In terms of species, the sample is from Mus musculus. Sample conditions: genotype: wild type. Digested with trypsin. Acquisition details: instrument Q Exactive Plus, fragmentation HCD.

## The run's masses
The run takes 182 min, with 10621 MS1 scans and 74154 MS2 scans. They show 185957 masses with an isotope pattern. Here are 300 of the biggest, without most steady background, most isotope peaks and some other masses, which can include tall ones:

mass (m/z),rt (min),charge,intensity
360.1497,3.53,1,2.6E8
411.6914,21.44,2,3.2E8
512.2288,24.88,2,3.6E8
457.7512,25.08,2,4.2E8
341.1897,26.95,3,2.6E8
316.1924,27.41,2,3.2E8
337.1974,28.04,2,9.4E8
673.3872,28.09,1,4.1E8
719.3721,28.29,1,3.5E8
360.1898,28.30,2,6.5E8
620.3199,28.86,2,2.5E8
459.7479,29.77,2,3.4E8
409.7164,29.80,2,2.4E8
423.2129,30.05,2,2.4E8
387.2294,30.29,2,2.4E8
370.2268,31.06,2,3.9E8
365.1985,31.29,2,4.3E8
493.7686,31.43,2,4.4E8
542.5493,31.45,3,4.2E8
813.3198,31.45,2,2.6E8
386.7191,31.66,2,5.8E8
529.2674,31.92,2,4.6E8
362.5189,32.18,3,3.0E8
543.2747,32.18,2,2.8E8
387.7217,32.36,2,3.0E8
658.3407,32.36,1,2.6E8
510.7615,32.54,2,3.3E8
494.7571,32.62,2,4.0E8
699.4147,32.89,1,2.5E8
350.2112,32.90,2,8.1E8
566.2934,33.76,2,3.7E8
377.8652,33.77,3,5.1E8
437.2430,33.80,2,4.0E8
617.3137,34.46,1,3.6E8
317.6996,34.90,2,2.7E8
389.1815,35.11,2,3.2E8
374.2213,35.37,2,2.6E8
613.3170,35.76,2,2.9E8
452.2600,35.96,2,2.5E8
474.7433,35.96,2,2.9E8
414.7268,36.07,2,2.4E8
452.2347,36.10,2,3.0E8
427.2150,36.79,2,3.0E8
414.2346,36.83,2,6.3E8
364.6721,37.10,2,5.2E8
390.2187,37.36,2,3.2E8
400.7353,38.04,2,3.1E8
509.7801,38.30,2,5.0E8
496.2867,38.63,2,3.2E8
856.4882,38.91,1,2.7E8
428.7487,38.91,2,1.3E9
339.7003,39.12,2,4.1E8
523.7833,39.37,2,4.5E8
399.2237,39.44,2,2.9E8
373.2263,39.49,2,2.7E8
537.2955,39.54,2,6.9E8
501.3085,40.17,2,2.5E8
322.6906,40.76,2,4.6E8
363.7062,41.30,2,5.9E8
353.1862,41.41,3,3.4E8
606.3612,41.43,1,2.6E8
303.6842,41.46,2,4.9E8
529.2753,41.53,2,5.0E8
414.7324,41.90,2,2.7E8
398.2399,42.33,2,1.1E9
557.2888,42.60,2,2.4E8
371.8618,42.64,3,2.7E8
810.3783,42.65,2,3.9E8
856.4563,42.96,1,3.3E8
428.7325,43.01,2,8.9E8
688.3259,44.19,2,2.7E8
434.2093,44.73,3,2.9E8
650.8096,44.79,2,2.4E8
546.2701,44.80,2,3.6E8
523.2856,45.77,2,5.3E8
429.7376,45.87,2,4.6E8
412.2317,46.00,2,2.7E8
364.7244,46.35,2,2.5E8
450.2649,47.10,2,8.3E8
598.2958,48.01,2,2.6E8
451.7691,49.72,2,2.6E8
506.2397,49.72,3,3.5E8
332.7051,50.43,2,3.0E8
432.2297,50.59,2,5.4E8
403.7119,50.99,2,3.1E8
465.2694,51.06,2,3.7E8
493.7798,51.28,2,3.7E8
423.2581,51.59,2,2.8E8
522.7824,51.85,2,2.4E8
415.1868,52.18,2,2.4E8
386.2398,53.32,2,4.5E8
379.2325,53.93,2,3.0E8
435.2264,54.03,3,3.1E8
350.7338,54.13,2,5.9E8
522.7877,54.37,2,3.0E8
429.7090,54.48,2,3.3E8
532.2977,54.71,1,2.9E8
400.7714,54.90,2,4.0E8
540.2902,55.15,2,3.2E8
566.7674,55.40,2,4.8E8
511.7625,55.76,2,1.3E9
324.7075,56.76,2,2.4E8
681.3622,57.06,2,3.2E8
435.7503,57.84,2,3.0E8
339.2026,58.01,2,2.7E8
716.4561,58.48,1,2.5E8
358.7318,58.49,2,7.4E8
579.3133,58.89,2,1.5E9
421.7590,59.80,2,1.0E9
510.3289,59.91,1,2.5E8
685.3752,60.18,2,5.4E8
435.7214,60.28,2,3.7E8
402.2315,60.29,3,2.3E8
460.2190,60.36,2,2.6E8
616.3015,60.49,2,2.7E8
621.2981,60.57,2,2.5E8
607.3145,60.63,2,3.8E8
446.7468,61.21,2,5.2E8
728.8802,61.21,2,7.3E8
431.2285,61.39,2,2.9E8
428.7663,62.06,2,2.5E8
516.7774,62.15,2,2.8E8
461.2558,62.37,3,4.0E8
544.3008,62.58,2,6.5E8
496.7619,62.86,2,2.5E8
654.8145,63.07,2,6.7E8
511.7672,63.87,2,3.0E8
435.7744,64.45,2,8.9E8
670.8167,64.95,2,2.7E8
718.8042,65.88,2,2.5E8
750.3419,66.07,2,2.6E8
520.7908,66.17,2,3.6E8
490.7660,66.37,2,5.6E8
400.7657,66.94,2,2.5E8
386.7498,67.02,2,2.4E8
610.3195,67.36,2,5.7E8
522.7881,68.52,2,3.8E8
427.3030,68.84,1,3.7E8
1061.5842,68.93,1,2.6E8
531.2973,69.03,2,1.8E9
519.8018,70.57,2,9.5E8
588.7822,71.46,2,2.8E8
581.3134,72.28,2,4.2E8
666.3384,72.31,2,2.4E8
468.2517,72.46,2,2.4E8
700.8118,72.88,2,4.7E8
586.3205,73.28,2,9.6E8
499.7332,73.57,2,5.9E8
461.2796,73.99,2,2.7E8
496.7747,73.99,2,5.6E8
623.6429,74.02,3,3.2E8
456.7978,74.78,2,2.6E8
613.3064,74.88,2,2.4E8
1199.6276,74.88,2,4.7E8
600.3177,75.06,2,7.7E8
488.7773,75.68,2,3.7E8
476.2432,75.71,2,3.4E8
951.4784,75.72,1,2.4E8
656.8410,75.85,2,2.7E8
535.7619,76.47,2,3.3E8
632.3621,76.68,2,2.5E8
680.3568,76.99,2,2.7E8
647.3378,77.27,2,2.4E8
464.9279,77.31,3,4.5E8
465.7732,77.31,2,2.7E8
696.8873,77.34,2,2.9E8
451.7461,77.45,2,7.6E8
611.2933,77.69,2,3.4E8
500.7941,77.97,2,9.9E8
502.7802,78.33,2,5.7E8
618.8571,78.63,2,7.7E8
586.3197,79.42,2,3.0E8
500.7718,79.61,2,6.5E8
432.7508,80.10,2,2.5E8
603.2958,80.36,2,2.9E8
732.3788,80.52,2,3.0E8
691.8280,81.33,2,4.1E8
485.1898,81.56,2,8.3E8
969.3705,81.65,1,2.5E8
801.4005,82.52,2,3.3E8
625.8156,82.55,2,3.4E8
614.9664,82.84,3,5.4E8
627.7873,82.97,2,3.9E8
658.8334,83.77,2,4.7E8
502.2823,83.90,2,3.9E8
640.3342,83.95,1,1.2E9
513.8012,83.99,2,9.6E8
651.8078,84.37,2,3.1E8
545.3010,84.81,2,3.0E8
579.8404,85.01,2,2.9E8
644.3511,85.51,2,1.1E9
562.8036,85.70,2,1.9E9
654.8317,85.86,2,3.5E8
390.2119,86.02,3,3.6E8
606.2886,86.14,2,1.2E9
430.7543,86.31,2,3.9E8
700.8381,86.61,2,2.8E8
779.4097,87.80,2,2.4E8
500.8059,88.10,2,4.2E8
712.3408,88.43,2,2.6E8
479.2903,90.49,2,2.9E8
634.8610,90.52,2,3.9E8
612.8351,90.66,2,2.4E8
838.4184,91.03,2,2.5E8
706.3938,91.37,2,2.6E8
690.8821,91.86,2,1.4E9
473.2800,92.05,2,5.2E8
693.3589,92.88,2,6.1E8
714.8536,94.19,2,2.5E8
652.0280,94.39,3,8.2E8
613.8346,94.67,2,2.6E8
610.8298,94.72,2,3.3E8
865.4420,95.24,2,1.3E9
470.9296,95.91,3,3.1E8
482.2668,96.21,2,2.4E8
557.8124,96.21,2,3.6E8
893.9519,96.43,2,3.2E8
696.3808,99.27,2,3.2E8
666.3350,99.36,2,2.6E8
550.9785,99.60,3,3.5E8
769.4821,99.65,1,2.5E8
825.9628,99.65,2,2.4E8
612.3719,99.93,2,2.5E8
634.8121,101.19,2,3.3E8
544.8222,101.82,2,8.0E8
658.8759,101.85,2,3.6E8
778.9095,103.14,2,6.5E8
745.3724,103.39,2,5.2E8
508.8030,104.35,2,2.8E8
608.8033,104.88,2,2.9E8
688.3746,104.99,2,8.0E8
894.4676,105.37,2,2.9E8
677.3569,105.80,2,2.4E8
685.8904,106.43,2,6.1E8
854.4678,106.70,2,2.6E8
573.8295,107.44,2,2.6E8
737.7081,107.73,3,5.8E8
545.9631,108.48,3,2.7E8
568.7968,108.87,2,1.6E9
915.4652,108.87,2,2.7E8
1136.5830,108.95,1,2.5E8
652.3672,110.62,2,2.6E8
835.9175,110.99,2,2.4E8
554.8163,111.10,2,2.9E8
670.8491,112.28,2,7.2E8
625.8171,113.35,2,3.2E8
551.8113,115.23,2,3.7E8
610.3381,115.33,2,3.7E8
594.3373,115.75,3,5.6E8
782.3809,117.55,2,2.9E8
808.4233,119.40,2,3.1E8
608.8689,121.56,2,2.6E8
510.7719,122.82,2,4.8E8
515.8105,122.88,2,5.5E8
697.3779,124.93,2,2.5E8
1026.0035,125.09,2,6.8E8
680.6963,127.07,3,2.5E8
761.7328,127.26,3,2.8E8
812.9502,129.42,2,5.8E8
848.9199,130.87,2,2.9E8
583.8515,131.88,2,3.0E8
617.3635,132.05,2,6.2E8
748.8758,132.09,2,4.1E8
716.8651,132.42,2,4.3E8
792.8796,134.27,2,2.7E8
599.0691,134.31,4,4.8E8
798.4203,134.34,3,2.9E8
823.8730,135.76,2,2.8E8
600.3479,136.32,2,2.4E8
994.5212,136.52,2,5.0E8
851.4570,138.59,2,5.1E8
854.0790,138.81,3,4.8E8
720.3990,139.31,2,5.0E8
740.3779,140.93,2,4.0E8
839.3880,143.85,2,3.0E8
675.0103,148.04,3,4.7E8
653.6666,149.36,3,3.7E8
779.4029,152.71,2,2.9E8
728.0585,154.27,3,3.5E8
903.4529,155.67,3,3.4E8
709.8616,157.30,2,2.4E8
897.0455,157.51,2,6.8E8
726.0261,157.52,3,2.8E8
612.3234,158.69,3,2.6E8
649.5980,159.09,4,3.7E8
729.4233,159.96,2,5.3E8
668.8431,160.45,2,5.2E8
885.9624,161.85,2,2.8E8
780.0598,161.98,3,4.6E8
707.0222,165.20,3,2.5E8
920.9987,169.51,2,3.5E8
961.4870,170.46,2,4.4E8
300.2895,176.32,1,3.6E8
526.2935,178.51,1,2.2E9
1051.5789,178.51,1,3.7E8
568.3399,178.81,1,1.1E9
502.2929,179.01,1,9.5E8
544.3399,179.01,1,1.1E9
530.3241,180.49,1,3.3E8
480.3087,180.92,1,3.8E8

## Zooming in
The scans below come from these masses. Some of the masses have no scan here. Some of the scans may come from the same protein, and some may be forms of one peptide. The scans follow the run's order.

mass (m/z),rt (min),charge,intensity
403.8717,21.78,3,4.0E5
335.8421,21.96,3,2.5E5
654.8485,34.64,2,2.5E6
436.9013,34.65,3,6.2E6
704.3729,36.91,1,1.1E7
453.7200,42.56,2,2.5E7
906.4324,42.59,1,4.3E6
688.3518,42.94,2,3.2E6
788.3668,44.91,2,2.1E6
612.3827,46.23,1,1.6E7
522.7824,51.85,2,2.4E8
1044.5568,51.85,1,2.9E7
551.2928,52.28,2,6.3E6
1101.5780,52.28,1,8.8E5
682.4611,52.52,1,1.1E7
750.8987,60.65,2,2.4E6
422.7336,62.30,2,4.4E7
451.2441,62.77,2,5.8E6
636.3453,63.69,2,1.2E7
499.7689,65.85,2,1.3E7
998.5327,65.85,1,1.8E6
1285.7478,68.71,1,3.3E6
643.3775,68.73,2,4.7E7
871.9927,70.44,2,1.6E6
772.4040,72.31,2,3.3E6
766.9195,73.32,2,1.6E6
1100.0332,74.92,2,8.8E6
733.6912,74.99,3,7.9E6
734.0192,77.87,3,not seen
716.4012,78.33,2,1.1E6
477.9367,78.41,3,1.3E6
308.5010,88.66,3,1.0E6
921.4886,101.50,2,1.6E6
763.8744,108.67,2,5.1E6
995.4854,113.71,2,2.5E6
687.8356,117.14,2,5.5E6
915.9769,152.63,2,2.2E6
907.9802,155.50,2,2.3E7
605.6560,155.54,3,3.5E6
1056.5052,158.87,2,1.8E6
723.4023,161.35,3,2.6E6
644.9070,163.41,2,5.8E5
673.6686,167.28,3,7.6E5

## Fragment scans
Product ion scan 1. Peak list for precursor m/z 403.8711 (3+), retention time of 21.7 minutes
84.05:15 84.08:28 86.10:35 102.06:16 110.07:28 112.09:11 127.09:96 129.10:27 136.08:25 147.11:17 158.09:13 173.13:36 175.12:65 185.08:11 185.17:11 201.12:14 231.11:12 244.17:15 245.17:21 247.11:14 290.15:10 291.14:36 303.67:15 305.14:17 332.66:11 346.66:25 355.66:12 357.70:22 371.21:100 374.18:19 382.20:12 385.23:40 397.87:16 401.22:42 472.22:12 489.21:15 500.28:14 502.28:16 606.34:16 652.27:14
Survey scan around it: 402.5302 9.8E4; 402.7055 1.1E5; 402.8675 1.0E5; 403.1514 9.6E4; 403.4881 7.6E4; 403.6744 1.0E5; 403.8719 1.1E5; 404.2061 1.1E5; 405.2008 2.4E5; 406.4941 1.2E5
Ranking:
1) AREDHTVPER | 99%
Protein: Inter-alpha-trypsin inhibitor heavy chain H3 (Itih3, Q61704)
Assignments:
175.12  y1
401.22  y3
110.07  imm H
346.66  b6-H2O++
305.14  b5++
102.06  imm E
397.87  prec-H2O+++
84.05  imm E-H2O
500.28  y4
158.09  y1-NH3
472.22  b4
355.66  b6++
112.09  imm R-NH3

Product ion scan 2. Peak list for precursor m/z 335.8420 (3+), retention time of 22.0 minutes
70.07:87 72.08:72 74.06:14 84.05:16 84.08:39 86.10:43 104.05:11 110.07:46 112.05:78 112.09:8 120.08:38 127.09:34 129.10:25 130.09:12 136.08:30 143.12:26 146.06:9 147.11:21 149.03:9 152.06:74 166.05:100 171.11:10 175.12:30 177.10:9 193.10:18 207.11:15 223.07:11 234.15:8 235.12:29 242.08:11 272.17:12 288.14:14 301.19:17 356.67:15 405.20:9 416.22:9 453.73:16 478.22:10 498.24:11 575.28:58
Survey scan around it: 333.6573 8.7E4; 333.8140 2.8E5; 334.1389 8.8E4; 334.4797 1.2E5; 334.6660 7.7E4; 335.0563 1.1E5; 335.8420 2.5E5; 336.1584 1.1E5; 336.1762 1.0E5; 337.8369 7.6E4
Ranking:
1) VPPHPSSER | 99%
Protein: Isoform 1B of Gamma-aminobutyric acid type B receptor subunit 1 (Gabbr1, Q9WV18-2) (or a close relative)
Assignments:
70.07  imm P
72.08  imm V
575.28  y5
110.07  imm H
175.12  y1
453.73  y8++
84.05  imm E-H2O
356.67  y6++
288.14  y5++
478.22  y4
405.20  y7++
112.09  imm R-NH3

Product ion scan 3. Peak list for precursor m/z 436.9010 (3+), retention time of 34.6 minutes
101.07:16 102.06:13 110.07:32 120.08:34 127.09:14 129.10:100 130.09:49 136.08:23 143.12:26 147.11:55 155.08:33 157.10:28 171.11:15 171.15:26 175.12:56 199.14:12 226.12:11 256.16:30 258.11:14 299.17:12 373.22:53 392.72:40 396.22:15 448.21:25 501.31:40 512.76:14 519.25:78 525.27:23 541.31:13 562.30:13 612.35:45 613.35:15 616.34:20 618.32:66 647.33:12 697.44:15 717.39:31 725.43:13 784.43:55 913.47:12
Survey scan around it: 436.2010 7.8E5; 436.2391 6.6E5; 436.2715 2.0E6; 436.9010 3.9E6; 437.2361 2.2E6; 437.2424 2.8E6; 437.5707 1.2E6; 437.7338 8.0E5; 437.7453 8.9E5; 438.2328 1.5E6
Ranking:
1) PGIQEPADKPTR | 99%
Protein: Protein SCAI (Scai, Q8C8N2)
Assignments:
175.12  y1
784.43  y7
373.22  y3
501.31  y4
392.72  y7++
155.08  b2
525.27  b5
616.34  y5
101.07  imm Q
396.22  b4
512.76  y9-NH3++
127.09  a2
102.06  imm E
299.17  internal-GIQ
913.47  y8

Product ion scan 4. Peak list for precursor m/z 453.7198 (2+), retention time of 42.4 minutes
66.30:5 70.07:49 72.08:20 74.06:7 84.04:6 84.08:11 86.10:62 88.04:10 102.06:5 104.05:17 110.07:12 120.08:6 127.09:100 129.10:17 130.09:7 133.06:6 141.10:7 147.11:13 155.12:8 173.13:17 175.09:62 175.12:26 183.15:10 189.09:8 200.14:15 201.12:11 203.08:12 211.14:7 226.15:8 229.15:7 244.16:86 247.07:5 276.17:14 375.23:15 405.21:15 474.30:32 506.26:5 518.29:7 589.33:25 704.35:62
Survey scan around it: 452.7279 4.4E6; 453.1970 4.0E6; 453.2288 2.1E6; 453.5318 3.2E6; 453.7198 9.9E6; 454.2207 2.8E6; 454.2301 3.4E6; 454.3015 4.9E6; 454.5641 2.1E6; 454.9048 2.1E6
Ranking:
1) AMDN[Deamidated]VTVR | 99%
Protein: Neurotrimin (Ntm, Q99PJ0)
Assignments:
175.09  a2
704.35  y6
474.30  y4
175.12  y1
589.33  y5
72.08  imm V
104.05  imm M
375.23  y3
203.08  b2
88.04  imm D
74.06  imm T

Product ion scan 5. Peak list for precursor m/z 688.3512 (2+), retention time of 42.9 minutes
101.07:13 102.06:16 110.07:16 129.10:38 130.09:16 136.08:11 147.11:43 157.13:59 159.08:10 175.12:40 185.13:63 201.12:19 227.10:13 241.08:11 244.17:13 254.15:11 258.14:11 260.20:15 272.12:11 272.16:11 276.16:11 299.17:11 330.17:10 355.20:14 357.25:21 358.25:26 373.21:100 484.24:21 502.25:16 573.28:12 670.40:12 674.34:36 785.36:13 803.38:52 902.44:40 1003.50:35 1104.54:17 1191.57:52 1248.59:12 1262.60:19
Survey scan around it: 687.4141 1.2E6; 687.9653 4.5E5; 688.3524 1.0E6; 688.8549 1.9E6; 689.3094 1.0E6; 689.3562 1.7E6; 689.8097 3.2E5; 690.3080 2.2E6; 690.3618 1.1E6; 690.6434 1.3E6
Ranking:
1) IASTTVETAEPEK | 99%
Protein: Rab GDP dissociation inhibitor alpha (Gdi1, P50396)
Assignments:
373.21  b4
185.13  b2
157.13  a2
1191.57  y11
803.38  y7
147.11  y1
902.44  y8
129.10  y1-H2O
674.34  y6
1003.50  b10
484.24  y4-H2O
1262.60  y12
201.12  internal-TV
1104.54  y10
502.25  y4
102.06  imm E
130.09  y1-NH3
355.20  b4-H2O
785.36  y7-H2O
244.17  a3
227.10  internal-EP
573.28  y5
254.15  b3-H2O
272.16  b3
276.16  y2
258.14  y2-H2O
159.08  internal-AS
330.17  internal-TVE

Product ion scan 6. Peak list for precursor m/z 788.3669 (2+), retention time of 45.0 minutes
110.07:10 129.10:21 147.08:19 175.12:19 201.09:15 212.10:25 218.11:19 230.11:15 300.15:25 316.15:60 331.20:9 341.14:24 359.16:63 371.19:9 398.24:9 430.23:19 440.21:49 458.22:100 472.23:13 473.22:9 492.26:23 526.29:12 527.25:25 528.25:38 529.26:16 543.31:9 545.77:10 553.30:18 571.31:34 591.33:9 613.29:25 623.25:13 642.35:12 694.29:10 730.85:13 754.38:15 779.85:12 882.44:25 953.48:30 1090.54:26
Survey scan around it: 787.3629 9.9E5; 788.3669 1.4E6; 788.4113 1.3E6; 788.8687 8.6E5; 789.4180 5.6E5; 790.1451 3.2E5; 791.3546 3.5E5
Ranking:
1) DGGGAQHAQYVGPYR | 99%
Protein: Serine/threonine-protein kinase BRSK2 (Brsk2, Q69Z98)
Assignments:
953.48  y8
1090.54  y9
882.44  y7
492.26  y4
175.12  y1
754.38  y6
623.25  b7
730.85  y14++
779.85  prec-NH3++
545.77  y9++
694.29  b8
110.07  imm H
591.33  y5

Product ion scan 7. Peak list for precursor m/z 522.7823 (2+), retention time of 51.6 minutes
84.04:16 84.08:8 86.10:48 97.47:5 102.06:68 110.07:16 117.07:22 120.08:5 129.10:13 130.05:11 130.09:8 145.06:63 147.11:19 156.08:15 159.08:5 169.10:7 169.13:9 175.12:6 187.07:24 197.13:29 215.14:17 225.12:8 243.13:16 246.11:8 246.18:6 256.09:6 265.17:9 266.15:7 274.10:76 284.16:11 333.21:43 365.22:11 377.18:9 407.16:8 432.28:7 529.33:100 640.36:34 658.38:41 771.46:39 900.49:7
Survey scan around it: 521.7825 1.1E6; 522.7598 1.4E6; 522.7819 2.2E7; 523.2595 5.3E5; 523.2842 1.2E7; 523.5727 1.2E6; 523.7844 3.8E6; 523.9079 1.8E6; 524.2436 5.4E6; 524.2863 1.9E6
Ranking:
1) SGEIEPVSVK | 99%
Protein: 10 kDa heat shock protein, mitochondrial (Hspe1, Q64433)
Assignments:
529.33  y5
274.10  b3
102.06  imm E
145.06  b2
86.10  imm L/I
333.21  y3
658.38  y6
771.46  y7
640.36  y6-H2O
197.13  internal-PV
187.07  internal-GE
117.07  a2
147.11  y1
215.14  internal-EI-CO
243.13  internal-EI
84.04  imm E-H2O
129.10  y1-H2O
284.16  internal-PVS
169.13  internal-PV-CO
265.17  y5++
130.09  y1-NH3
225.12  internal-EI-H2O
246.11  a3
84.08  imm K-NH3
432.28  y4
266.15  internal-PVS-H2O
246.18  y2
256.09  b3-H2O
159.08  internal-GE-CO

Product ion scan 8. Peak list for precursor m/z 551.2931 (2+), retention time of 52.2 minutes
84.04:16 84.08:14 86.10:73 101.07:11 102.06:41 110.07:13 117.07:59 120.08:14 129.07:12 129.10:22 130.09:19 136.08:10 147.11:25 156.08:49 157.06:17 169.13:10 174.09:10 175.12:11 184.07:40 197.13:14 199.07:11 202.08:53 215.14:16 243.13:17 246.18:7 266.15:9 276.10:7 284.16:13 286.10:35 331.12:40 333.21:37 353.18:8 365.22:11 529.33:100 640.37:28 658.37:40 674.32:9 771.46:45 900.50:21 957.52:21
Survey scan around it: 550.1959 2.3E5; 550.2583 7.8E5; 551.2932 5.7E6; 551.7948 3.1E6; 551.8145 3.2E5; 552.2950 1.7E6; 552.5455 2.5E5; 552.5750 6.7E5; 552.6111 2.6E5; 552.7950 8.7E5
Against scan 7, the neutral mass is about 57.02 Da heavier. Recurring here: that scan's y1, y2, y3, y5, y6 and y7. Shifted by that mass: scan 7's b2 to 202.08, b3 to 331.12.
Ranking:
1) [Carbamidomethyl]-SGEIEPVSVK | 90%
Protein: 10 kDa heat shock protein, mitochondrial (Hspe1, Q64433)
Assignments:
529.33  y5
86.10  imm L/I
117.07  a1
202.08  b2
771.46  y7
102.06  imm E
331.12  b3
184.07  b2-H2O
658.37  y6
333.21  y3
640.37  y6-H2O
147.11  y1
129.10  y1-H2O
957.52  y9
900.50  y8
130.09  y1-NH3
243.13  internal-EI
84.04  imm E-H2O
215.14  internal-EI-CO
84.08  imm K-NH3
197.13  internal-PV
284.16  internal-PVS
169.13  internal-PV-CO
174.09  a2
266.15  internal-PVS-H2O
246.18  y2

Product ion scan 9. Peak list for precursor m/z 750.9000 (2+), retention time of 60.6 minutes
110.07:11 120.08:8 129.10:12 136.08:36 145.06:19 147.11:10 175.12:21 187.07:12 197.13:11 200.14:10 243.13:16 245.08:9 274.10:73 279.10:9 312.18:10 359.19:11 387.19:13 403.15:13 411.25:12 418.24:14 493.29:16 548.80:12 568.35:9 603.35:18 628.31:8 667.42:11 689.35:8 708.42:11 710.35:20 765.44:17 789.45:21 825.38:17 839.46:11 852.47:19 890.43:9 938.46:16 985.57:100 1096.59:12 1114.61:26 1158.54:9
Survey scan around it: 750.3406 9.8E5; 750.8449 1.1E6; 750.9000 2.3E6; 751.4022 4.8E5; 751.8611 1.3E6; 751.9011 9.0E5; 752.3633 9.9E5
Against scan 7, the neutral mass is about 456.24 Da heavier. Recurring here: scan 7's b2, b3 and y1. Moved by the same mass, divided by the ion's charge: scan 7's y3 to 789.45 (y7 here), y5 to 985.57 (y9 here), y5++ to 493.29 (y9++ here), y6 to 1114.61 (y10 here).
Ranking:
1) SGEIEPVSVK[Carbamidomethyl]VGDK | 75%
Protein: 10 kDa heat shock protein, mitochondrial (Hspe1, Q64433), if the peptide is right
Assignments:
985.57  y9
274.10  b3
1114.61  y10
789.45  y7
145.06  b2
603.35  y5
493.29  y9++
243.13  internal-EI
387.19  b4
129.10  y1-H2O
187.07  internal-GE
548.80  y10-H2O++
197.13  internal-PV
359.19  a4
667.42  internal-PVSVK[Carbamidomethyl]V
147.11  y1
568.35  internal-PVSVK[Carbamidomethyl]

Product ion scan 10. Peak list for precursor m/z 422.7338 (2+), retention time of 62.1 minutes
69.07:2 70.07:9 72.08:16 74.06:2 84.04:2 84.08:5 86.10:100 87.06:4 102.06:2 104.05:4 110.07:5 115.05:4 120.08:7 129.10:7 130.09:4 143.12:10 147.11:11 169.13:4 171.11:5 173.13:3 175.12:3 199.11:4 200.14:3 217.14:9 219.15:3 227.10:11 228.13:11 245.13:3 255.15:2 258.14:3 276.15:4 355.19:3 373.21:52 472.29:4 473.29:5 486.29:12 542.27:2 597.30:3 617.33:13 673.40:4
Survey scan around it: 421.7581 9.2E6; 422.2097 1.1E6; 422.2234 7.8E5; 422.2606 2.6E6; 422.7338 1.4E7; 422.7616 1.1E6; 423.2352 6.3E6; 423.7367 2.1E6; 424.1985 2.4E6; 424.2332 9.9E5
Ranking:
1) GGIMLPEK | 99%
Protein: 10 kDa heat shock protein, mitochondrial (Hspe1, Q64433)
Assignments:
86.10  imm L/I
373.21  y3
617.33  y5
486.29  y4
227.10  internal-PE
228.13  b3
147.11  y1
143.12  internal-GI-CO
70.07  imm P
217.14  internal-IM-CO
129.10  y1-H2O
84.08  imm K-NH3
171.11  internal-GI
130.09  y1-NH3
87.06  a2
115.05  b2
276.15  y2
104.05  imm M
199.11  internal-PE-CO
258.14  y2-H2O
245.13  internal-IM
200.14  a3
355.19  y3-H2O
102.06  imm E
84.04  imm E-H2O

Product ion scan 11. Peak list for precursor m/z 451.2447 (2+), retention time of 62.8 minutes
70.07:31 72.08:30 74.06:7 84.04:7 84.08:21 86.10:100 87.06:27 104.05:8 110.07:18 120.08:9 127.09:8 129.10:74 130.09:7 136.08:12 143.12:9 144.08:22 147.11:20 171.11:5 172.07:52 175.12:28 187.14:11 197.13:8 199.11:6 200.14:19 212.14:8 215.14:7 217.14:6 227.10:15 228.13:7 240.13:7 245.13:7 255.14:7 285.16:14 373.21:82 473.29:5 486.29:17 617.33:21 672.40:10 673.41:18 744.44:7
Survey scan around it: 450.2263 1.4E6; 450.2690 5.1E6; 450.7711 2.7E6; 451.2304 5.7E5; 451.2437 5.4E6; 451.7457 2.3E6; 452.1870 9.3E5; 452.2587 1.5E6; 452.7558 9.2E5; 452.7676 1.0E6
Compared with scan 10, this peptide measures about 57.02 Da heavier. Recurring here: that scan's y1, y3, y4 and y5. Shifted by that mass: scan 10's b2 to 172.07, b3 to 285.16.
Ranking:
1) [Carbamidomethyl]-GGIMLPEK | 70%
Protein: 10 kDa heat shock protein, mitochondrial (Hspe1, Q64433), if the peptide is right
Assignments:
86.10  imm L/I
373.21  y3
129.10  y1-H2O
172.07  b2
70.07  imm P
87.06  a1
144.08  a2
617.33  y5
84.08  imm K-NH3
147.11  y1
486.29  y4
227.10  internal-PE
285.16  b3
143.12  internal-GI-CO
104.05  imm M
130.09  y1-NH3
84.04  imm E-H2O
245.13  internal-IM
217.14  internal-IM-CO
199.11  internal-PE-CO
171.11  internal-GI

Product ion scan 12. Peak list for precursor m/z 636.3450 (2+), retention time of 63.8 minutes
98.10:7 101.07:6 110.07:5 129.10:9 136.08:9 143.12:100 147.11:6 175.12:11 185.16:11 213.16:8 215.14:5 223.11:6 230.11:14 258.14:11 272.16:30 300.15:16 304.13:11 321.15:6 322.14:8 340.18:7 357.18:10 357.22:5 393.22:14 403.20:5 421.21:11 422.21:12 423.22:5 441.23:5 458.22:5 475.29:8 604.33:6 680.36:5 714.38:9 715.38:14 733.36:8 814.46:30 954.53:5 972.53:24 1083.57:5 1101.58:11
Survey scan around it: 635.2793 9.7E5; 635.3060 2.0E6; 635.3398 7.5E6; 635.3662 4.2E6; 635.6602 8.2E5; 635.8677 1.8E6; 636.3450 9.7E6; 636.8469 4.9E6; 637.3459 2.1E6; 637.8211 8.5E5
Ranking:
1) [Carbamidomethyl]-IEGTPLETVQK | 80%
Protein: NADH dehydrogenase [ubiquinone] 1 beta subcomplex subunit 3 (Ndufb3, Q9CQZ6), if the peptide is right
Assignments:
143.12  a1
272.16  a2
814.46  y7
972.53  y9
300.15  b2
258.14  y2-NH3
1101.58  y10
357.18  b3
129.10  y1-H2O
475.29  y4
340.18  internal-PLE
604.33  y5
147.11  y1
101.07  imm Q
357.22  y3-NH3
954.53  y9-H2O
458.22  b4
1083.57  y10-H2O
441.23  internal-TPLE

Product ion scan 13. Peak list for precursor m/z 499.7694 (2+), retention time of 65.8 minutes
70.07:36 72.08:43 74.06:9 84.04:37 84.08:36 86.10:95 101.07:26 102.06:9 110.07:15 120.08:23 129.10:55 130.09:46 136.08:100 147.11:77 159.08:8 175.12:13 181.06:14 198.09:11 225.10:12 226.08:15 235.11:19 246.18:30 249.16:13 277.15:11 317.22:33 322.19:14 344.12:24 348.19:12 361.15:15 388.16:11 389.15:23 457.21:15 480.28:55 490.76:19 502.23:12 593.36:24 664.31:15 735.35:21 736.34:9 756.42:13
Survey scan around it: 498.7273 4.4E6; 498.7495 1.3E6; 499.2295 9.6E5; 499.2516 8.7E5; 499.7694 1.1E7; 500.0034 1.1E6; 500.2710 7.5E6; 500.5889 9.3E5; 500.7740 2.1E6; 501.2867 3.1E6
Ranking:
1) QNYLYAVK | 99%
Protein: NADH dehydrogenase [ubiquinone] 1 subunit C2 (Ndufc2, Q9CQ54)
Assignments:
136.08  imm Y
86.10  imm L/I
147.11  y1
480.28  y4
129.10  y1-H2O
130.09  y1-NH3
72.08  imm V
84.04  imm Q-NH3
84.08  imm K-NH3
317.22  y3
246.18  y2
101.07  a1
593.36  y5
389.15  b3-NH3
735.35  b6-H2O
490.76  prec-H2O++
235.11  internal-YA
664.31  b5-H2O
226.08  b2-NH3
249.16  internal-YL-CO
756.42  y6
348.19  internal-LYA
225.10  b2-H2O
277.15  internal-YL
388.16  b3-H2O

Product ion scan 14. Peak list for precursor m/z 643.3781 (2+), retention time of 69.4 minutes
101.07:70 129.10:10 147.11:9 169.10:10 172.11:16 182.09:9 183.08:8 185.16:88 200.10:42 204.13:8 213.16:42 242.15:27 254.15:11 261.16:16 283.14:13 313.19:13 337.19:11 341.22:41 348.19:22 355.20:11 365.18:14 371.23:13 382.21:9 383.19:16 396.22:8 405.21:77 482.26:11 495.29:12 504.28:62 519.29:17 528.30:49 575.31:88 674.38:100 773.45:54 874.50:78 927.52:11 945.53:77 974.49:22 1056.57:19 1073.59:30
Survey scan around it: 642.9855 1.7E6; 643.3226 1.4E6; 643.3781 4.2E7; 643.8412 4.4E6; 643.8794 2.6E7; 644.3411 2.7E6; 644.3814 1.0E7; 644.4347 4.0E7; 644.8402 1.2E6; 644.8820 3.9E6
Ranking:
1) VLQATVVAVGSGGK | 99%
Protein: 10 kDa heat shock protein, mitochondrial (Hspe1, Q64433)
Assignments:
674.38  y8
185.16  a2
575.31  y7
874.50  y10
405.21  y5
945.53  y11
101.07  imm Q
504.28  y6
773.45  y9
528.30  y12-H2O++
200.10  internal-QA
213.16  b2
341.22  b3
1073.59  y12
242.15  internal-LQ
348.19  y4
1056.57  y12-NH3
261.16  y3
172.11  internal-QA-CO
313.19  internal-LQA
371.23  internal-ATVV
495.29  b5-H2O
927.52  y11-H2O
129.10  y1-H2O
147.11  y1
204.13  y2

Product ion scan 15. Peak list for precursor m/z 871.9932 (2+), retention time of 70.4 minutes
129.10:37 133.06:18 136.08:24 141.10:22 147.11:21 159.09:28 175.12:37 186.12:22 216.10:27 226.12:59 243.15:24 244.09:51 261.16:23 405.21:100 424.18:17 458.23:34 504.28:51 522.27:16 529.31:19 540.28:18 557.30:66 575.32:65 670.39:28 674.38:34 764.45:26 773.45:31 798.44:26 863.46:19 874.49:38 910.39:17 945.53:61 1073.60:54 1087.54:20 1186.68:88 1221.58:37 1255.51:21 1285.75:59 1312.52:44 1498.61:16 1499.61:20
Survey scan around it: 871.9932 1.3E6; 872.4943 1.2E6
Relative to scan 14, the neutral mass is about 457.23 Da heavier. Recurring here: that scan's y5, y6, y7, y8, y9, y10, y11 and y12. Shifted by that mass: scan 14's b2 to 670.39 (b6 here), b3 to 798.44 (b7 here).
Ranking:
1) SQGK[Carbamidomethyl]VLQATVVAVGSGGK | 70%
Protein: 10 kDa heat shock protein, mitochondrial (Hspe1, Q64433), if the peptide is right
Assignments:
405.21  y5
1186.68  y13
557.30  b5
575.32  y7
945.53  y11
1285.75  y14
1073.60  y12
504.28  y6
874.49  y10
129.10  y1-H2O
458.23  b4
674.38  y8
773.45  y9
670.39  b6
216.10  b2
764.45  y16++
798.44  b7
243.15  y3-H2O
261.16  y3
186.12  y2-H2O
147.11  y1
529.31  a5
540.28  b5-NH3

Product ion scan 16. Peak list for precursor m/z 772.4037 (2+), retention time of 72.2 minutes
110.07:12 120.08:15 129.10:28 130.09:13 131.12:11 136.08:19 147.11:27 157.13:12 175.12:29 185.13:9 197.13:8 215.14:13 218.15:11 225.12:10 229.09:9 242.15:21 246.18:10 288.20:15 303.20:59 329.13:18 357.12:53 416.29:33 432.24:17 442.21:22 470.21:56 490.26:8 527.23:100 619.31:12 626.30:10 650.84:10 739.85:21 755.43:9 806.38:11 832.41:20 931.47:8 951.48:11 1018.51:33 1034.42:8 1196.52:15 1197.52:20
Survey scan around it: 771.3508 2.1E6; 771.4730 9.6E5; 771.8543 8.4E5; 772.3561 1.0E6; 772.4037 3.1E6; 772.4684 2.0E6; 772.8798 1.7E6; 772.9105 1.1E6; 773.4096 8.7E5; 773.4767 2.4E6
Ranking:
1) ALNNLSVNVENQTK | 99%
Protein: Armadillo repeat-containing protein 10 (Armc10, Q9D0L7)
Assignments:
1018.51  y9
129.10  y1-H2O
147.11  y1
832.41  y7
130.09  y1-NH3
619.31  y5
157.13  a2
185.13  b2
931.47  y8
490.26  y4

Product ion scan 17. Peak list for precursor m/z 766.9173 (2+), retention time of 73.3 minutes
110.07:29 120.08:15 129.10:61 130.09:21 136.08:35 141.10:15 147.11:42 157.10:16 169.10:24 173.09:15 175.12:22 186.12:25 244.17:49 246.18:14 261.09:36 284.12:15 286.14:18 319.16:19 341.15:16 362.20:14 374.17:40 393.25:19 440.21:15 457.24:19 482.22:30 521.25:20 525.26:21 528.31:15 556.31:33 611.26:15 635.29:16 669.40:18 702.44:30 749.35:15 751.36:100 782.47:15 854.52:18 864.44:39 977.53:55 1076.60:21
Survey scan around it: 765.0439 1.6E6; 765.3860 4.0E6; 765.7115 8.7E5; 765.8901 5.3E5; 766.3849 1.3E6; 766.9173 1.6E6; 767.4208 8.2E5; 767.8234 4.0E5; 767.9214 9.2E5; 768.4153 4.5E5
Ranking:
1) VGDK[Carbamidomethyl]VLLPEYGGTK | 45%
2) [Carbamidomethyl]-VGDKVLLPEYGGTK | 20%
3) VGD[Carbamidomethyl]KVLLPEYGGTK | 5%
Same sequence; the site is what is uncertain.
Protein: 10 kDa heat shock protein, mitochondrial (Hspe1, Q64433), if the peptide is right
Assignments, assuming the first:
751.36  y7
129.10  a2
977.53  y9
147.11  y1
864.44  y8
136.08  imm Y
556.31  b5
130.09  y1-NH3
1076.60  y10
525.26  y5
457.24  b4
669.40  b6
157.10  b2
782.47  b7
528.31  a5
440.21  b4-NH3
362.20  y4

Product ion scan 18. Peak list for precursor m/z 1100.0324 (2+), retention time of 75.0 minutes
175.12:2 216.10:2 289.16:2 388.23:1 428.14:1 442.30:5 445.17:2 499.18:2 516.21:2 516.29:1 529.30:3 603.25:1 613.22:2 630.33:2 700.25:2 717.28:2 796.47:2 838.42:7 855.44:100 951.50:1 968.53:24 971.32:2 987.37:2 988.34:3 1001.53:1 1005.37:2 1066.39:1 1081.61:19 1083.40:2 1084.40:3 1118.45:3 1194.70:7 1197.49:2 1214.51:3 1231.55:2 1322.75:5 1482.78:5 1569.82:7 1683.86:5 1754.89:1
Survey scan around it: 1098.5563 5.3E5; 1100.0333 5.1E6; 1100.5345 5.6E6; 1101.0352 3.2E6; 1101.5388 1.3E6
Ranking:
1) NTNDANSC[Carbamidomethyl]QIIIPQNQVNR | 99%
Protein: Rab GDP dissociation inhibitor alpha (Gdi1, P50396) (or a close relative)
Assignments:
855.44  y7
968.53  y8
1081.61  y9
838.42  y7-NH3
1569.82  y13
1194.70  y10
1683.86  y14
1482.78  y12
1322.75  y11
1118.45  b10
1214.51  b11-NH3
988.34  b9-NH3
216.10  b2
516.21  b5
630.33  y5
175.12  y1
700.25  b7-NH3
445.17  b4
289.16  y2
717.28  b7
1005.37  b9
613.22  b6-NH3
987.37  b9-H2O
499.18  b5-NH3
951.50  y8-NH3
388.23  y3
428.14  b4-NH3
1754.89  y15
516.29  y4

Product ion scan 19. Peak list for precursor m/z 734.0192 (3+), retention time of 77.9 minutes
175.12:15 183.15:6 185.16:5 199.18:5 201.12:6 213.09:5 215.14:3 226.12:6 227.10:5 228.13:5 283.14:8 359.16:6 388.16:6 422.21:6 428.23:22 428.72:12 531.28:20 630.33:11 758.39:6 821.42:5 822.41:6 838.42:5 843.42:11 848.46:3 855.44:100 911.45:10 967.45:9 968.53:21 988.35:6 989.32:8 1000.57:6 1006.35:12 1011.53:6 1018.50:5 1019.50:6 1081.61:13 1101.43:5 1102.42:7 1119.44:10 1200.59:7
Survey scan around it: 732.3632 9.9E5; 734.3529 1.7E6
Ranking:
1) NTNDAN[Deamidated]SC[Carbamidomethyl]QIIIPQNQVNR | 30%
2) NTN[Deamidated]DANSC[Carbamidomethyl]QIIIPQNQVNR | 30%
3) N[Deamidated]TNDANSC[Carbamidomethyl]QIIIPQNQVNR | 20%
4) NTNDANSC[Carbamidomethyl]Q[Deamidated]IIIPQNQVNR | 5%
Same sequence; the site is what is uncertain.
Protein: Rab GDP dissociation inhibitor alpha (Gdi1, P50396) (or a close relative)
Assignments, assuming the first:
855.44  y7
428.23  y7++
968.53  y8
175.12  y1
1081.61  y9
1006.35  b9
630.33  y5
1119.44  b10
989.32  b9-NH3
758.39  y6
226.12  internal-PQ
988.35  b9-H2O
838.42  y7-NH3
228.13  internal-QV
1101.43  b10-H2O

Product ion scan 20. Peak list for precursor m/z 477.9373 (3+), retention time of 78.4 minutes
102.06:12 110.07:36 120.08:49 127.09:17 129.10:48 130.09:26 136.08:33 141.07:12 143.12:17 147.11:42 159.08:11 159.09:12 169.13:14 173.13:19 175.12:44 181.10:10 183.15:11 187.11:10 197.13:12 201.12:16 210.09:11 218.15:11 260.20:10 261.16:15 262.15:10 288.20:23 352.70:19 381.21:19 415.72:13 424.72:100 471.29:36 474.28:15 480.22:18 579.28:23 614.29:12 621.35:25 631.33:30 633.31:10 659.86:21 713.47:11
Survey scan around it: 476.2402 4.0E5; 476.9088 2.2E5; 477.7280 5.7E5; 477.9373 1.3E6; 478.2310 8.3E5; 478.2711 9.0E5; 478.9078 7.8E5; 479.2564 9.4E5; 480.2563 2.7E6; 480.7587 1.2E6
Ranking:
1) HNLDVVSPVPINK | 90%
Protein: Rho GTPase-activating protein 5 (Arhgap5, P97393)
Assignments:
129.10  y1-H2O
147.11  y1
110.07  imm H
471.29  y4
130.09  y1-NH3
579.28  b5
480.22  b4
261.16  y2

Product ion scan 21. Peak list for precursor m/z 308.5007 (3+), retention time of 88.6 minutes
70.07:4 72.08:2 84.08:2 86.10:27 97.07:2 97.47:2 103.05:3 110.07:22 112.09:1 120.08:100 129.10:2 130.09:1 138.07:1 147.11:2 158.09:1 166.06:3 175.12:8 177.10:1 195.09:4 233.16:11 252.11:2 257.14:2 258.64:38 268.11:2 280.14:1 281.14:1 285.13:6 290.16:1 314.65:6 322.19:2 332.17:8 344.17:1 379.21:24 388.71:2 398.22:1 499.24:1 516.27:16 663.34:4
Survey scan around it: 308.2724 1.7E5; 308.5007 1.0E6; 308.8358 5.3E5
Ranking:
1) FLFHGFR | 99%
Protein: Serine/threonine-protein kinase A-Raf (Araf, P04627)
Assignments:
120.08  imm F
258.64  y4++
86.10  imm L/I
379.21  y3
110.07  imm H
516.27  y4
233.16  a2
332.17  y5++
175.12  y1
285.13  internal-FH
195.09  internal-HG
663.34  y5
257.14  internal-FH-CO
322.19  y2
388.71  y6++
499.24  y4-NH3
398.22  internal-LFH
158.09  y1-NH3
112.09  imm R-NH3

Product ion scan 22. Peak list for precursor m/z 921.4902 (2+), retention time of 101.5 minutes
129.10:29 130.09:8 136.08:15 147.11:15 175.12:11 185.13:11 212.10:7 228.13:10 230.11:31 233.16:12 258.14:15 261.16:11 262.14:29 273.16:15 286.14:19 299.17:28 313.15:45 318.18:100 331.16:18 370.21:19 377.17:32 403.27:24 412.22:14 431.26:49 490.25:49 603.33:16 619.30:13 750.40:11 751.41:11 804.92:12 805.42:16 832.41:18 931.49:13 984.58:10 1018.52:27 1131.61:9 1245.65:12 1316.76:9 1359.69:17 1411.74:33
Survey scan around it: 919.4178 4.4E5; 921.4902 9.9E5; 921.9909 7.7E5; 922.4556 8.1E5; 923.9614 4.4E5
Relative to scan 16, this peptide measures about 298.17 Da heavier. Recurring here: scan 16's b2, y1, y5, y7, y8 and y9.
Ranking:
1) ALNALNNLSVNVENQTK | 99%
Protein: Armadillo repeat-containing protein 10 (Armc10, Q9D0L7)
Assignments:
129.10  y1-H2O
299.17  b3
1018.52  y9
370.21  b4
832.41  y7
1359.69  y12
147.11  y1
619.30  y5
931.49  y8
1245.65  y11
185.13  b2
130.09  y1-NH3

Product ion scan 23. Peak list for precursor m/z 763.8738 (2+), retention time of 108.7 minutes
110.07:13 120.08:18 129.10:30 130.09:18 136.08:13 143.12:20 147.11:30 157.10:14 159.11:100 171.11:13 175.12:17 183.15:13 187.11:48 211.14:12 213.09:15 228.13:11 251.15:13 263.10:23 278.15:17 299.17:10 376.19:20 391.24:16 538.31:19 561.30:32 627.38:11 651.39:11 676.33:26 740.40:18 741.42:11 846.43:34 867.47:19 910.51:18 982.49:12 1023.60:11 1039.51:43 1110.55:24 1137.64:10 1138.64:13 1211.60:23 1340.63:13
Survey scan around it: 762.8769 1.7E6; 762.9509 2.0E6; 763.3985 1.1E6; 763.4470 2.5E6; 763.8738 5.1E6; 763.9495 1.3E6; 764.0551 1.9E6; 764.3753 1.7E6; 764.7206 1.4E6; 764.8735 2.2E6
Ranking:
1) SVETAGDSELFLMK | 99%
Protein: Fascin (Fscn1, Q61553)
Assignments:
159.11  a2
187.11  b2
1039.51  y9
147.11  y1
129.10  y1-H2O
1110.55  y10
1211.60  y11
867.47  y7
538.31  y4
120.08  imm F
130.09  y1-NH3
278.15  y2
391.24  y3
1340.63  y12
982.49  y8
651.39  y5

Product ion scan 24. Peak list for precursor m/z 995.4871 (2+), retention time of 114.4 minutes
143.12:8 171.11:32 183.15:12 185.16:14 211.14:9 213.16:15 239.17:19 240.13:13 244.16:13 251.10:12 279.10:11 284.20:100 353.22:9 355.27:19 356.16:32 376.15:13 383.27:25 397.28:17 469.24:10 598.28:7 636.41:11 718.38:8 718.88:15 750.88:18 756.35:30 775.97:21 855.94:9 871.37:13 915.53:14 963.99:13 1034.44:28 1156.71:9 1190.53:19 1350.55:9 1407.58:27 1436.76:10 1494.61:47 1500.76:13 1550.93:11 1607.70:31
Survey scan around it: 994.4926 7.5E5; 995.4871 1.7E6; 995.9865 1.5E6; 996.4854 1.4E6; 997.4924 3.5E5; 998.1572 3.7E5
Ranking:
1) VALVLSGC[Carbamidomethyl]GVYDGTEIHEA | 99%
Protein: Glutamine amidotransferase-like class 1 domain-containing protein 3, mitochondrial (Gatd3, Q9D172)
Assignments:
284.20  b3
1494.61  y14
171.11  b2
356.16  y3
1607.70  y15
756.35  y7
1034.44  y9
1407.58  y13
383.27  b4
1190.53  y11
355.27  a4
397.28  internal-ALVL
213.16  internal-LV
185.16  internal-LV-CO
871.37  y8
251.10  internal-YD-CO
279.10  internal-YD
469.24  y4
1350.55  y12
143.12  a2
598.28  y5

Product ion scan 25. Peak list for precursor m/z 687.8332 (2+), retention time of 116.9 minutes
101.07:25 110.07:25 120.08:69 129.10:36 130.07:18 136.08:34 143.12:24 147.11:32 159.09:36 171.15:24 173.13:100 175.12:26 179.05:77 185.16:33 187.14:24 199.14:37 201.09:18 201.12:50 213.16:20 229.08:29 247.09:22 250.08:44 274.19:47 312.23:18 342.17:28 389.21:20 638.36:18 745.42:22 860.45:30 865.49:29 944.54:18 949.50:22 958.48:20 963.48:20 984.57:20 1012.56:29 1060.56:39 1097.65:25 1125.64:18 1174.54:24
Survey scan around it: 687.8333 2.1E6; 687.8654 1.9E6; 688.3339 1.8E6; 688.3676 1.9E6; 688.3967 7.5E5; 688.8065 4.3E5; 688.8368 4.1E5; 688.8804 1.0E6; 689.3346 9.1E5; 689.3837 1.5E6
Ranking:
1) TVTDFC[Carbamidomethyl]YLLDK | 90%
Protein: Protein SCAI (Scai, Q8C8N2)
Assignments:
173.13  a2
120.08  imm F
201.12  b2
129.10  y1-H2O
136.08  imm Y
147.11  y1
1174.54  y9
958.48  y7

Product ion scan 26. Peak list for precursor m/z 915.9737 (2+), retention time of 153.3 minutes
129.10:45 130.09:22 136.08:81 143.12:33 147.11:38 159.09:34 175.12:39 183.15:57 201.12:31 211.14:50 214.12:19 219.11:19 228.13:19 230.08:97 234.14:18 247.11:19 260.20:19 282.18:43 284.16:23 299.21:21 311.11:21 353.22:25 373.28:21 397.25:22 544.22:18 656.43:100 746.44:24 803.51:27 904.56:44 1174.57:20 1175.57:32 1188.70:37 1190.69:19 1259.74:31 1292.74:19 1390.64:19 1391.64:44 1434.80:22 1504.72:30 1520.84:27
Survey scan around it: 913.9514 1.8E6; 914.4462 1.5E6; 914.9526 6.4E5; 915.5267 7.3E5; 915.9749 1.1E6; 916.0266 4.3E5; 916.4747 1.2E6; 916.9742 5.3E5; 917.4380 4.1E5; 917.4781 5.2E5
Ranking:
1) YM[Oxidation]GGFAGNITFPSVILK | 99%
Protein: NADH dehydrogenase [ubiquinone] 1 beta subcomplex subunit 3 (Ndufb3, Q9CQZ6)
Assignments:
656.43  y6
136.08  imm Y
129.10  y1-H2O
904.56  y8
147.11  y1
1188.70  y11
1259.74  y12
1520.84  y15
284.16  internal-PSV
397.25  internal-PSVI
130.09  y1-NH3
373.28  y3
311.11  b2
247.11  b2-CH4SO
260.20  y2

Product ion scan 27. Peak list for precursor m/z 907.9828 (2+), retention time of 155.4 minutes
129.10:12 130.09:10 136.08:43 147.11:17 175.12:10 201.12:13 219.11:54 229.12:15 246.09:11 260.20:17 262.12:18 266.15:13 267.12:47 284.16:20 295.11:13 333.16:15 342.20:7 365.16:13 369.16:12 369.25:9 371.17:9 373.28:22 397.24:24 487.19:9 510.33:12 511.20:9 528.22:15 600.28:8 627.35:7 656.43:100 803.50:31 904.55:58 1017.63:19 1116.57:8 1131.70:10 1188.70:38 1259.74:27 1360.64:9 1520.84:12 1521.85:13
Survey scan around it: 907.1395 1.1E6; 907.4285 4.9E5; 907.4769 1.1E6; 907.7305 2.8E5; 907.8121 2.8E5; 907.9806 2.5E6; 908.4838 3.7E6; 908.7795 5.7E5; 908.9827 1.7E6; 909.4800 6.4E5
Compared with scan 26, the neutral mass is about 15.98 Da lighter. Recurring here: that scan's y1, y2, y3, y6, y8, y11, y12 and y15.
Ranking:
1) YMGGFAGNITFPSVILK | 99%
Protein: NADH dehydrogenase [ubiquinone] 1 beta subcomplex subunit 3 (Ndufb3, Q9CQZ6)
Assignments:
656.43  y6
904.55  y8
219.11  internal-FA
267.12  a2
136.08  imm Y
1188.70  y11
803.50  y7
1259.74  y12
397.24  internal-PSVI
373.28  y3
284.16  internal-PSV
1017.63  y9
262.12  internal-GGF
260.20  y2
147.11  y1
333.16  internal-GGFA
266.15  internal-PSV-H2O
295.11  b2
1521.85  y15 M+1
510.33  internal-PSVIL
129.10  y1-H2O
1520.84  y15
246.09  internal-MGG
130.09  y1-NH3

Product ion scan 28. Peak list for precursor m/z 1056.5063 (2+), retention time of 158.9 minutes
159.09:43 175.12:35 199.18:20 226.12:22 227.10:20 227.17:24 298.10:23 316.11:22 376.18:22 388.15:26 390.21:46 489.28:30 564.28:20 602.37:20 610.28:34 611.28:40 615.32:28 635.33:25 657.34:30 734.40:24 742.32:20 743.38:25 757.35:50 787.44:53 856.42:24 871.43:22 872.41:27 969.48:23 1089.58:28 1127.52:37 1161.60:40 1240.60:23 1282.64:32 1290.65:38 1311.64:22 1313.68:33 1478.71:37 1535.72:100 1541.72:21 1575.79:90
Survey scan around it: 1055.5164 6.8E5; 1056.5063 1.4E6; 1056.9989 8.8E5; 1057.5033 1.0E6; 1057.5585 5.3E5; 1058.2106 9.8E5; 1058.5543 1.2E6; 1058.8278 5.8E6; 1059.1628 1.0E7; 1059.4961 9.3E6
Ranking:
1) EADFLGGMEC[Carbamidomethyl]TLGQIVSQR as its M+1 isotope | 90%
Assignments:
1535.72  y14
787.44  y7
390.21  y3
1161.60  y10
1290.65  y11
1478.71  y13
175.12  y1
489.28  y4
298.10  b3-H2O
316.11  b3
376.18  internal-DFL
602.37  y5

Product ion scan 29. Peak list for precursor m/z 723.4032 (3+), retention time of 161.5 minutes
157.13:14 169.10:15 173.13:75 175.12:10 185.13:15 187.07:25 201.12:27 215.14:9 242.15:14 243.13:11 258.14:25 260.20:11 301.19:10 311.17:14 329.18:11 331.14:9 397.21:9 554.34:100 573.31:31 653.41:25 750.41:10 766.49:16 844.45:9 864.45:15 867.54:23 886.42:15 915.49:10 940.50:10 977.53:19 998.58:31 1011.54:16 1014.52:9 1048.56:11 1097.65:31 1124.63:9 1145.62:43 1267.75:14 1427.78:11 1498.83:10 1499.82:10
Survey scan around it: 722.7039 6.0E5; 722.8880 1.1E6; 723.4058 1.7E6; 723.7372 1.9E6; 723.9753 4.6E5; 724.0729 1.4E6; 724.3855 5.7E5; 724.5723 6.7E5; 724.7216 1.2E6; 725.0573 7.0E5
Ranking:
1) SIGALEVAC[Carbamidomethyl]GIVMTLVPGRPK | 99%
Protein: Novel acetylcholine receptor chaperone (Tmem35a, Q9D328)
Assignments:
554.34  y5
173.13  a2
998.58  y9
1097.65  y10
201.12  b2
258.14  b3
653.41  y6
867.54  y8
1011.54  b20++
766.49  y7
185.13  internal-AL
242.15  internal-IGA
1267.75  y12
157.13  internal-AL-CO
311.17  b4-H2O
329.18  b4
1427.78  y13
243.13  internal-LE
301.19  a4
1499.82  y14 M+1
1498.83  y14
331.14  internal-VAC[Carbamidomethyl]
215.14  internal-TL

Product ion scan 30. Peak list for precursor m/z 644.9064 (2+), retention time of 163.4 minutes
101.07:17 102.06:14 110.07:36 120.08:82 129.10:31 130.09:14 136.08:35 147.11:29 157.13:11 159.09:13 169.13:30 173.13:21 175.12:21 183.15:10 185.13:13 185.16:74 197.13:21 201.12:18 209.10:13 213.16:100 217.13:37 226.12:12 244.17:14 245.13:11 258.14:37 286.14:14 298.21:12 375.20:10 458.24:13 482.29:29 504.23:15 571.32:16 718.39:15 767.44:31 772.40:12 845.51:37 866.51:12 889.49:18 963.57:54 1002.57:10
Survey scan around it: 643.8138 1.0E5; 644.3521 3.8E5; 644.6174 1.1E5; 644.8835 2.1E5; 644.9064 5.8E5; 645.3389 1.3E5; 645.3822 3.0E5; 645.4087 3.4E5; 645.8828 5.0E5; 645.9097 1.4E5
Ranking:
1) IVIPVFNLFVK | 99%
Protein: RasGEF domain family, member 1A (Rasgef1a, A0A0N4SVR5)
Assignments:
213.16  b2
120.08  imm F
185.16  a2
963.57  y8
129.10  y1-H2O
767.44  y6
169.13  internal-PV-CO
482.29  y8++
147.11  y1
197.13  internal-PV
571.32  internal-PVFNL
718.39  internal-PVFNLF
130.09  y1-NH3
458.24  internal-PVFN
866.51  y7
375.20  internal-FNL

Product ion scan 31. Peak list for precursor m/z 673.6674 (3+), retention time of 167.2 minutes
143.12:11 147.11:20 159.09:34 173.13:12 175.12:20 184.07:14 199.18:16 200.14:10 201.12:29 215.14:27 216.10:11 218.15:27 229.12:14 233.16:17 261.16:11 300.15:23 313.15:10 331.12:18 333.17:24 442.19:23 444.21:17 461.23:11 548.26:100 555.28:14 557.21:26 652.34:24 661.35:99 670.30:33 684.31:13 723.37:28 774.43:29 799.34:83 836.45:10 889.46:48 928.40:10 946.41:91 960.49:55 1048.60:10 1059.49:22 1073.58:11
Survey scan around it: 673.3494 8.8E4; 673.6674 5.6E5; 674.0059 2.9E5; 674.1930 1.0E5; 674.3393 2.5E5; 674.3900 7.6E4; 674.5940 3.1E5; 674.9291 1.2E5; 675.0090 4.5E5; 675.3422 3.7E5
Ranking:
1) DPSQELEFIADILSQDAK | 99%
Protein: Protein farnesyltransferase/geranylgeranyltransferase type-1 subunit alpha (Fnta, Q61239)
Assignments:
548.26  y5
661.35  y6
946.41  b8
799.34  b7
960.49  y9
889.46  y8
670.30  b6
774.43  y7
201.12  y2-NH3
723.37  y13-NH3++
218.15  y2
557.21  b5
333.17  y3
442.19  internal-PSQE
300.15  internal-IAD
1059.49  b9
147.11  y1
331.12  internal-SQD
444.21  y4-NH3
233.16  internal-FI-CO
229.12  internal-DI
555.28  internal-PSQEL
684.31  internal-PSQELE
1073.58  y10
461.23  y4
216.10  internal-SQ
261.16  internal-FI
928.40  b8-H2O
313.15  internal-PSQ
200.14  y2-H2O

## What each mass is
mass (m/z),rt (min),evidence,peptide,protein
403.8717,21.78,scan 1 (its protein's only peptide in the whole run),AREDHTVPER,Itih3 (rests on one peptide)
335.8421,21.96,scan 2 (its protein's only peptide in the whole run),VPPHPSSER,Gabbr1 (or a close relative) (rests on one peptide)
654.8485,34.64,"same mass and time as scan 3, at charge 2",PGIQEPADKPTR,Scai
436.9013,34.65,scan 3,PGIQEPADKPTR,Scai
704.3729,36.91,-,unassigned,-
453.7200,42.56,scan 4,AMDN[Deamidated]VTVR,Ntm
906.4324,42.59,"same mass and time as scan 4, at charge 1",AMDN[Deamidated]VTVR,Ntm
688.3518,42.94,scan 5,IASTTVETAEPEK,Gdi1
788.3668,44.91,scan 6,DGGGAQHAQYVGPYR,Brsk2
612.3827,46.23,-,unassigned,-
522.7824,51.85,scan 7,SGEIEPVSVK,Hspe1
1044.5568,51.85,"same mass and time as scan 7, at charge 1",SGEIEPVSVK,Hspe1
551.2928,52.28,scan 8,[Carbamidomethyl]-SGEIEPVSVK,Hspe1
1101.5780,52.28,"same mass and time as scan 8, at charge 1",[Carbamidomethyl]-SGEIEPVSVK,Hspe1
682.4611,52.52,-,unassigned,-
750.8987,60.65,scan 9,SGEIEPVSVK[Carbamidomethyl]VGDK (uncertain),"Hspe1, if the peptide is right"
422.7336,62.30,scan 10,GGIMLPEK,Hspe1
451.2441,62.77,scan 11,[Carbamidomethyl]-GGIMLPEK (uncertain),"Hspe1, if the peptide is right"
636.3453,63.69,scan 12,[Carbamidomethyl]-IEGTPLETVQK (uncertain),"Ndufb3, if the peptide is right"
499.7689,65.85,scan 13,QNYLYAVK,Ndufc2
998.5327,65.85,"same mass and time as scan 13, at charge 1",QNYLYAVK,Ndufc2
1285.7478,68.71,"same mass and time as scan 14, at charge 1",VLQATVVAVGSGGK,Hspe1
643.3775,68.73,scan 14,VLQATVVAVGSGGK,Hspe1
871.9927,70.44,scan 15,SQGK[Carbamidomethyl]VLQATVVAVGSGGK (uncertain),"Hspe1, if the peptide is right"
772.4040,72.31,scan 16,ALNNLSVNVENQTK,Armc10
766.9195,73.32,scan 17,VGDK[Carbamidomethyl]VLLPEYGGTK (only a guess),"Hspe1, if the peptide is right"
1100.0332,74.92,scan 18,NTNDANSC[Carbamidomethyl]QIIIPQNQVNR,Gdi1 (or a close relative)
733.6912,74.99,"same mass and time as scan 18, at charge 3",NTNDANSC[Carbamidomethyl]QIIIPQNQVNR,Gdi1 (or a close relative)
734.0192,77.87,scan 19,NTNDAN[Deamidated]SC[Carbamidomethyl]QIIIPQNQVNR (site uncertain),Gdi1 (or a close relative)
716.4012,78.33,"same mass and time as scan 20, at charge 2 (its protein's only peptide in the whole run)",HNLDVVSPVPINK,Arhgap5 (rests on one peptide)
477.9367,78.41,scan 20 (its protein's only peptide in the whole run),HNLDVVSPVPINK,Arhgap5 (rests on one peptide)
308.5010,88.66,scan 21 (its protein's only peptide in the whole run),FLFHGFR,Araf (rests on one peptide)
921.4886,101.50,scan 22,ALNALNNLSVNVENQTK,Armc10
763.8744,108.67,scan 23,SVETAGDSELFLMK,Fscn1
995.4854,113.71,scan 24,VALVLSGC[Carbamidomethyl]GVYDGTEIHEA,Gatd3
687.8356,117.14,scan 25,TVTDFC[Carbamidomethyl]YLLDK,Scai
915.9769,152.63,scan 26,YM[Oxidation]GGFAGNITFPSVILK,Ndufb3
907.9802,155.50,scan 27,YMGGFAGNITFPSVILK,Ndufb3
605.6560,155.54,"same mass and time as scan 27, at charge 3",YMGGFAGNITFPSVILK,Ndufb3
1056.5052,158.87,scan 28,EADFLGGMEC[Carbamidomethyl]TLGQIVSQR as its M+1 isotope,-
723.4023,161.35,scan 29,SIGALEVAC[Carbamidomethyl]GIVMTLVPGRPK,Tmem35a
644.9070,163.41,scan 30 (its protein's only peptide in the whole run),IVIPVFNLFVK,Rasgef1a (rests on one peptide)
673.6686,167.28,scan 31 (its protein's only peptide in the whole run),DPSQELEFIADILSQDAK,Fnta (rests on one peptide)

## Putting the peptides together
- Scans 3 and 25: 2 peptides of Protein SCAI (Scai, Q8C8N2). These scans cover residues 58-68 and 318-329 of its 606 residues.
- Scans 5, 18 and 19: 2 peptides of Rab GDP dissociation inhibitor alpha (Gdi1, P50396). These scans cover residues 310-328 and 352-364 of its 447 residues. 1 of the peptides could also come from a close relative.
- Scans 7, 8, 10 and 14: 3 peptides of 10 kDa heat shock protein, mitochondrial (Hspe1, Q64433). These scans cover residues 29-36, 41-54 and 57-66 of its 102 residues. Scans 9, 11, 15 and 17 may belong here too.
- Scans 16 and 22: 2 peptides of Armadillo repeat-containing protein 10 (Armc10, Q9D0L7). These scans cover residues 121-137 of its 306 residues.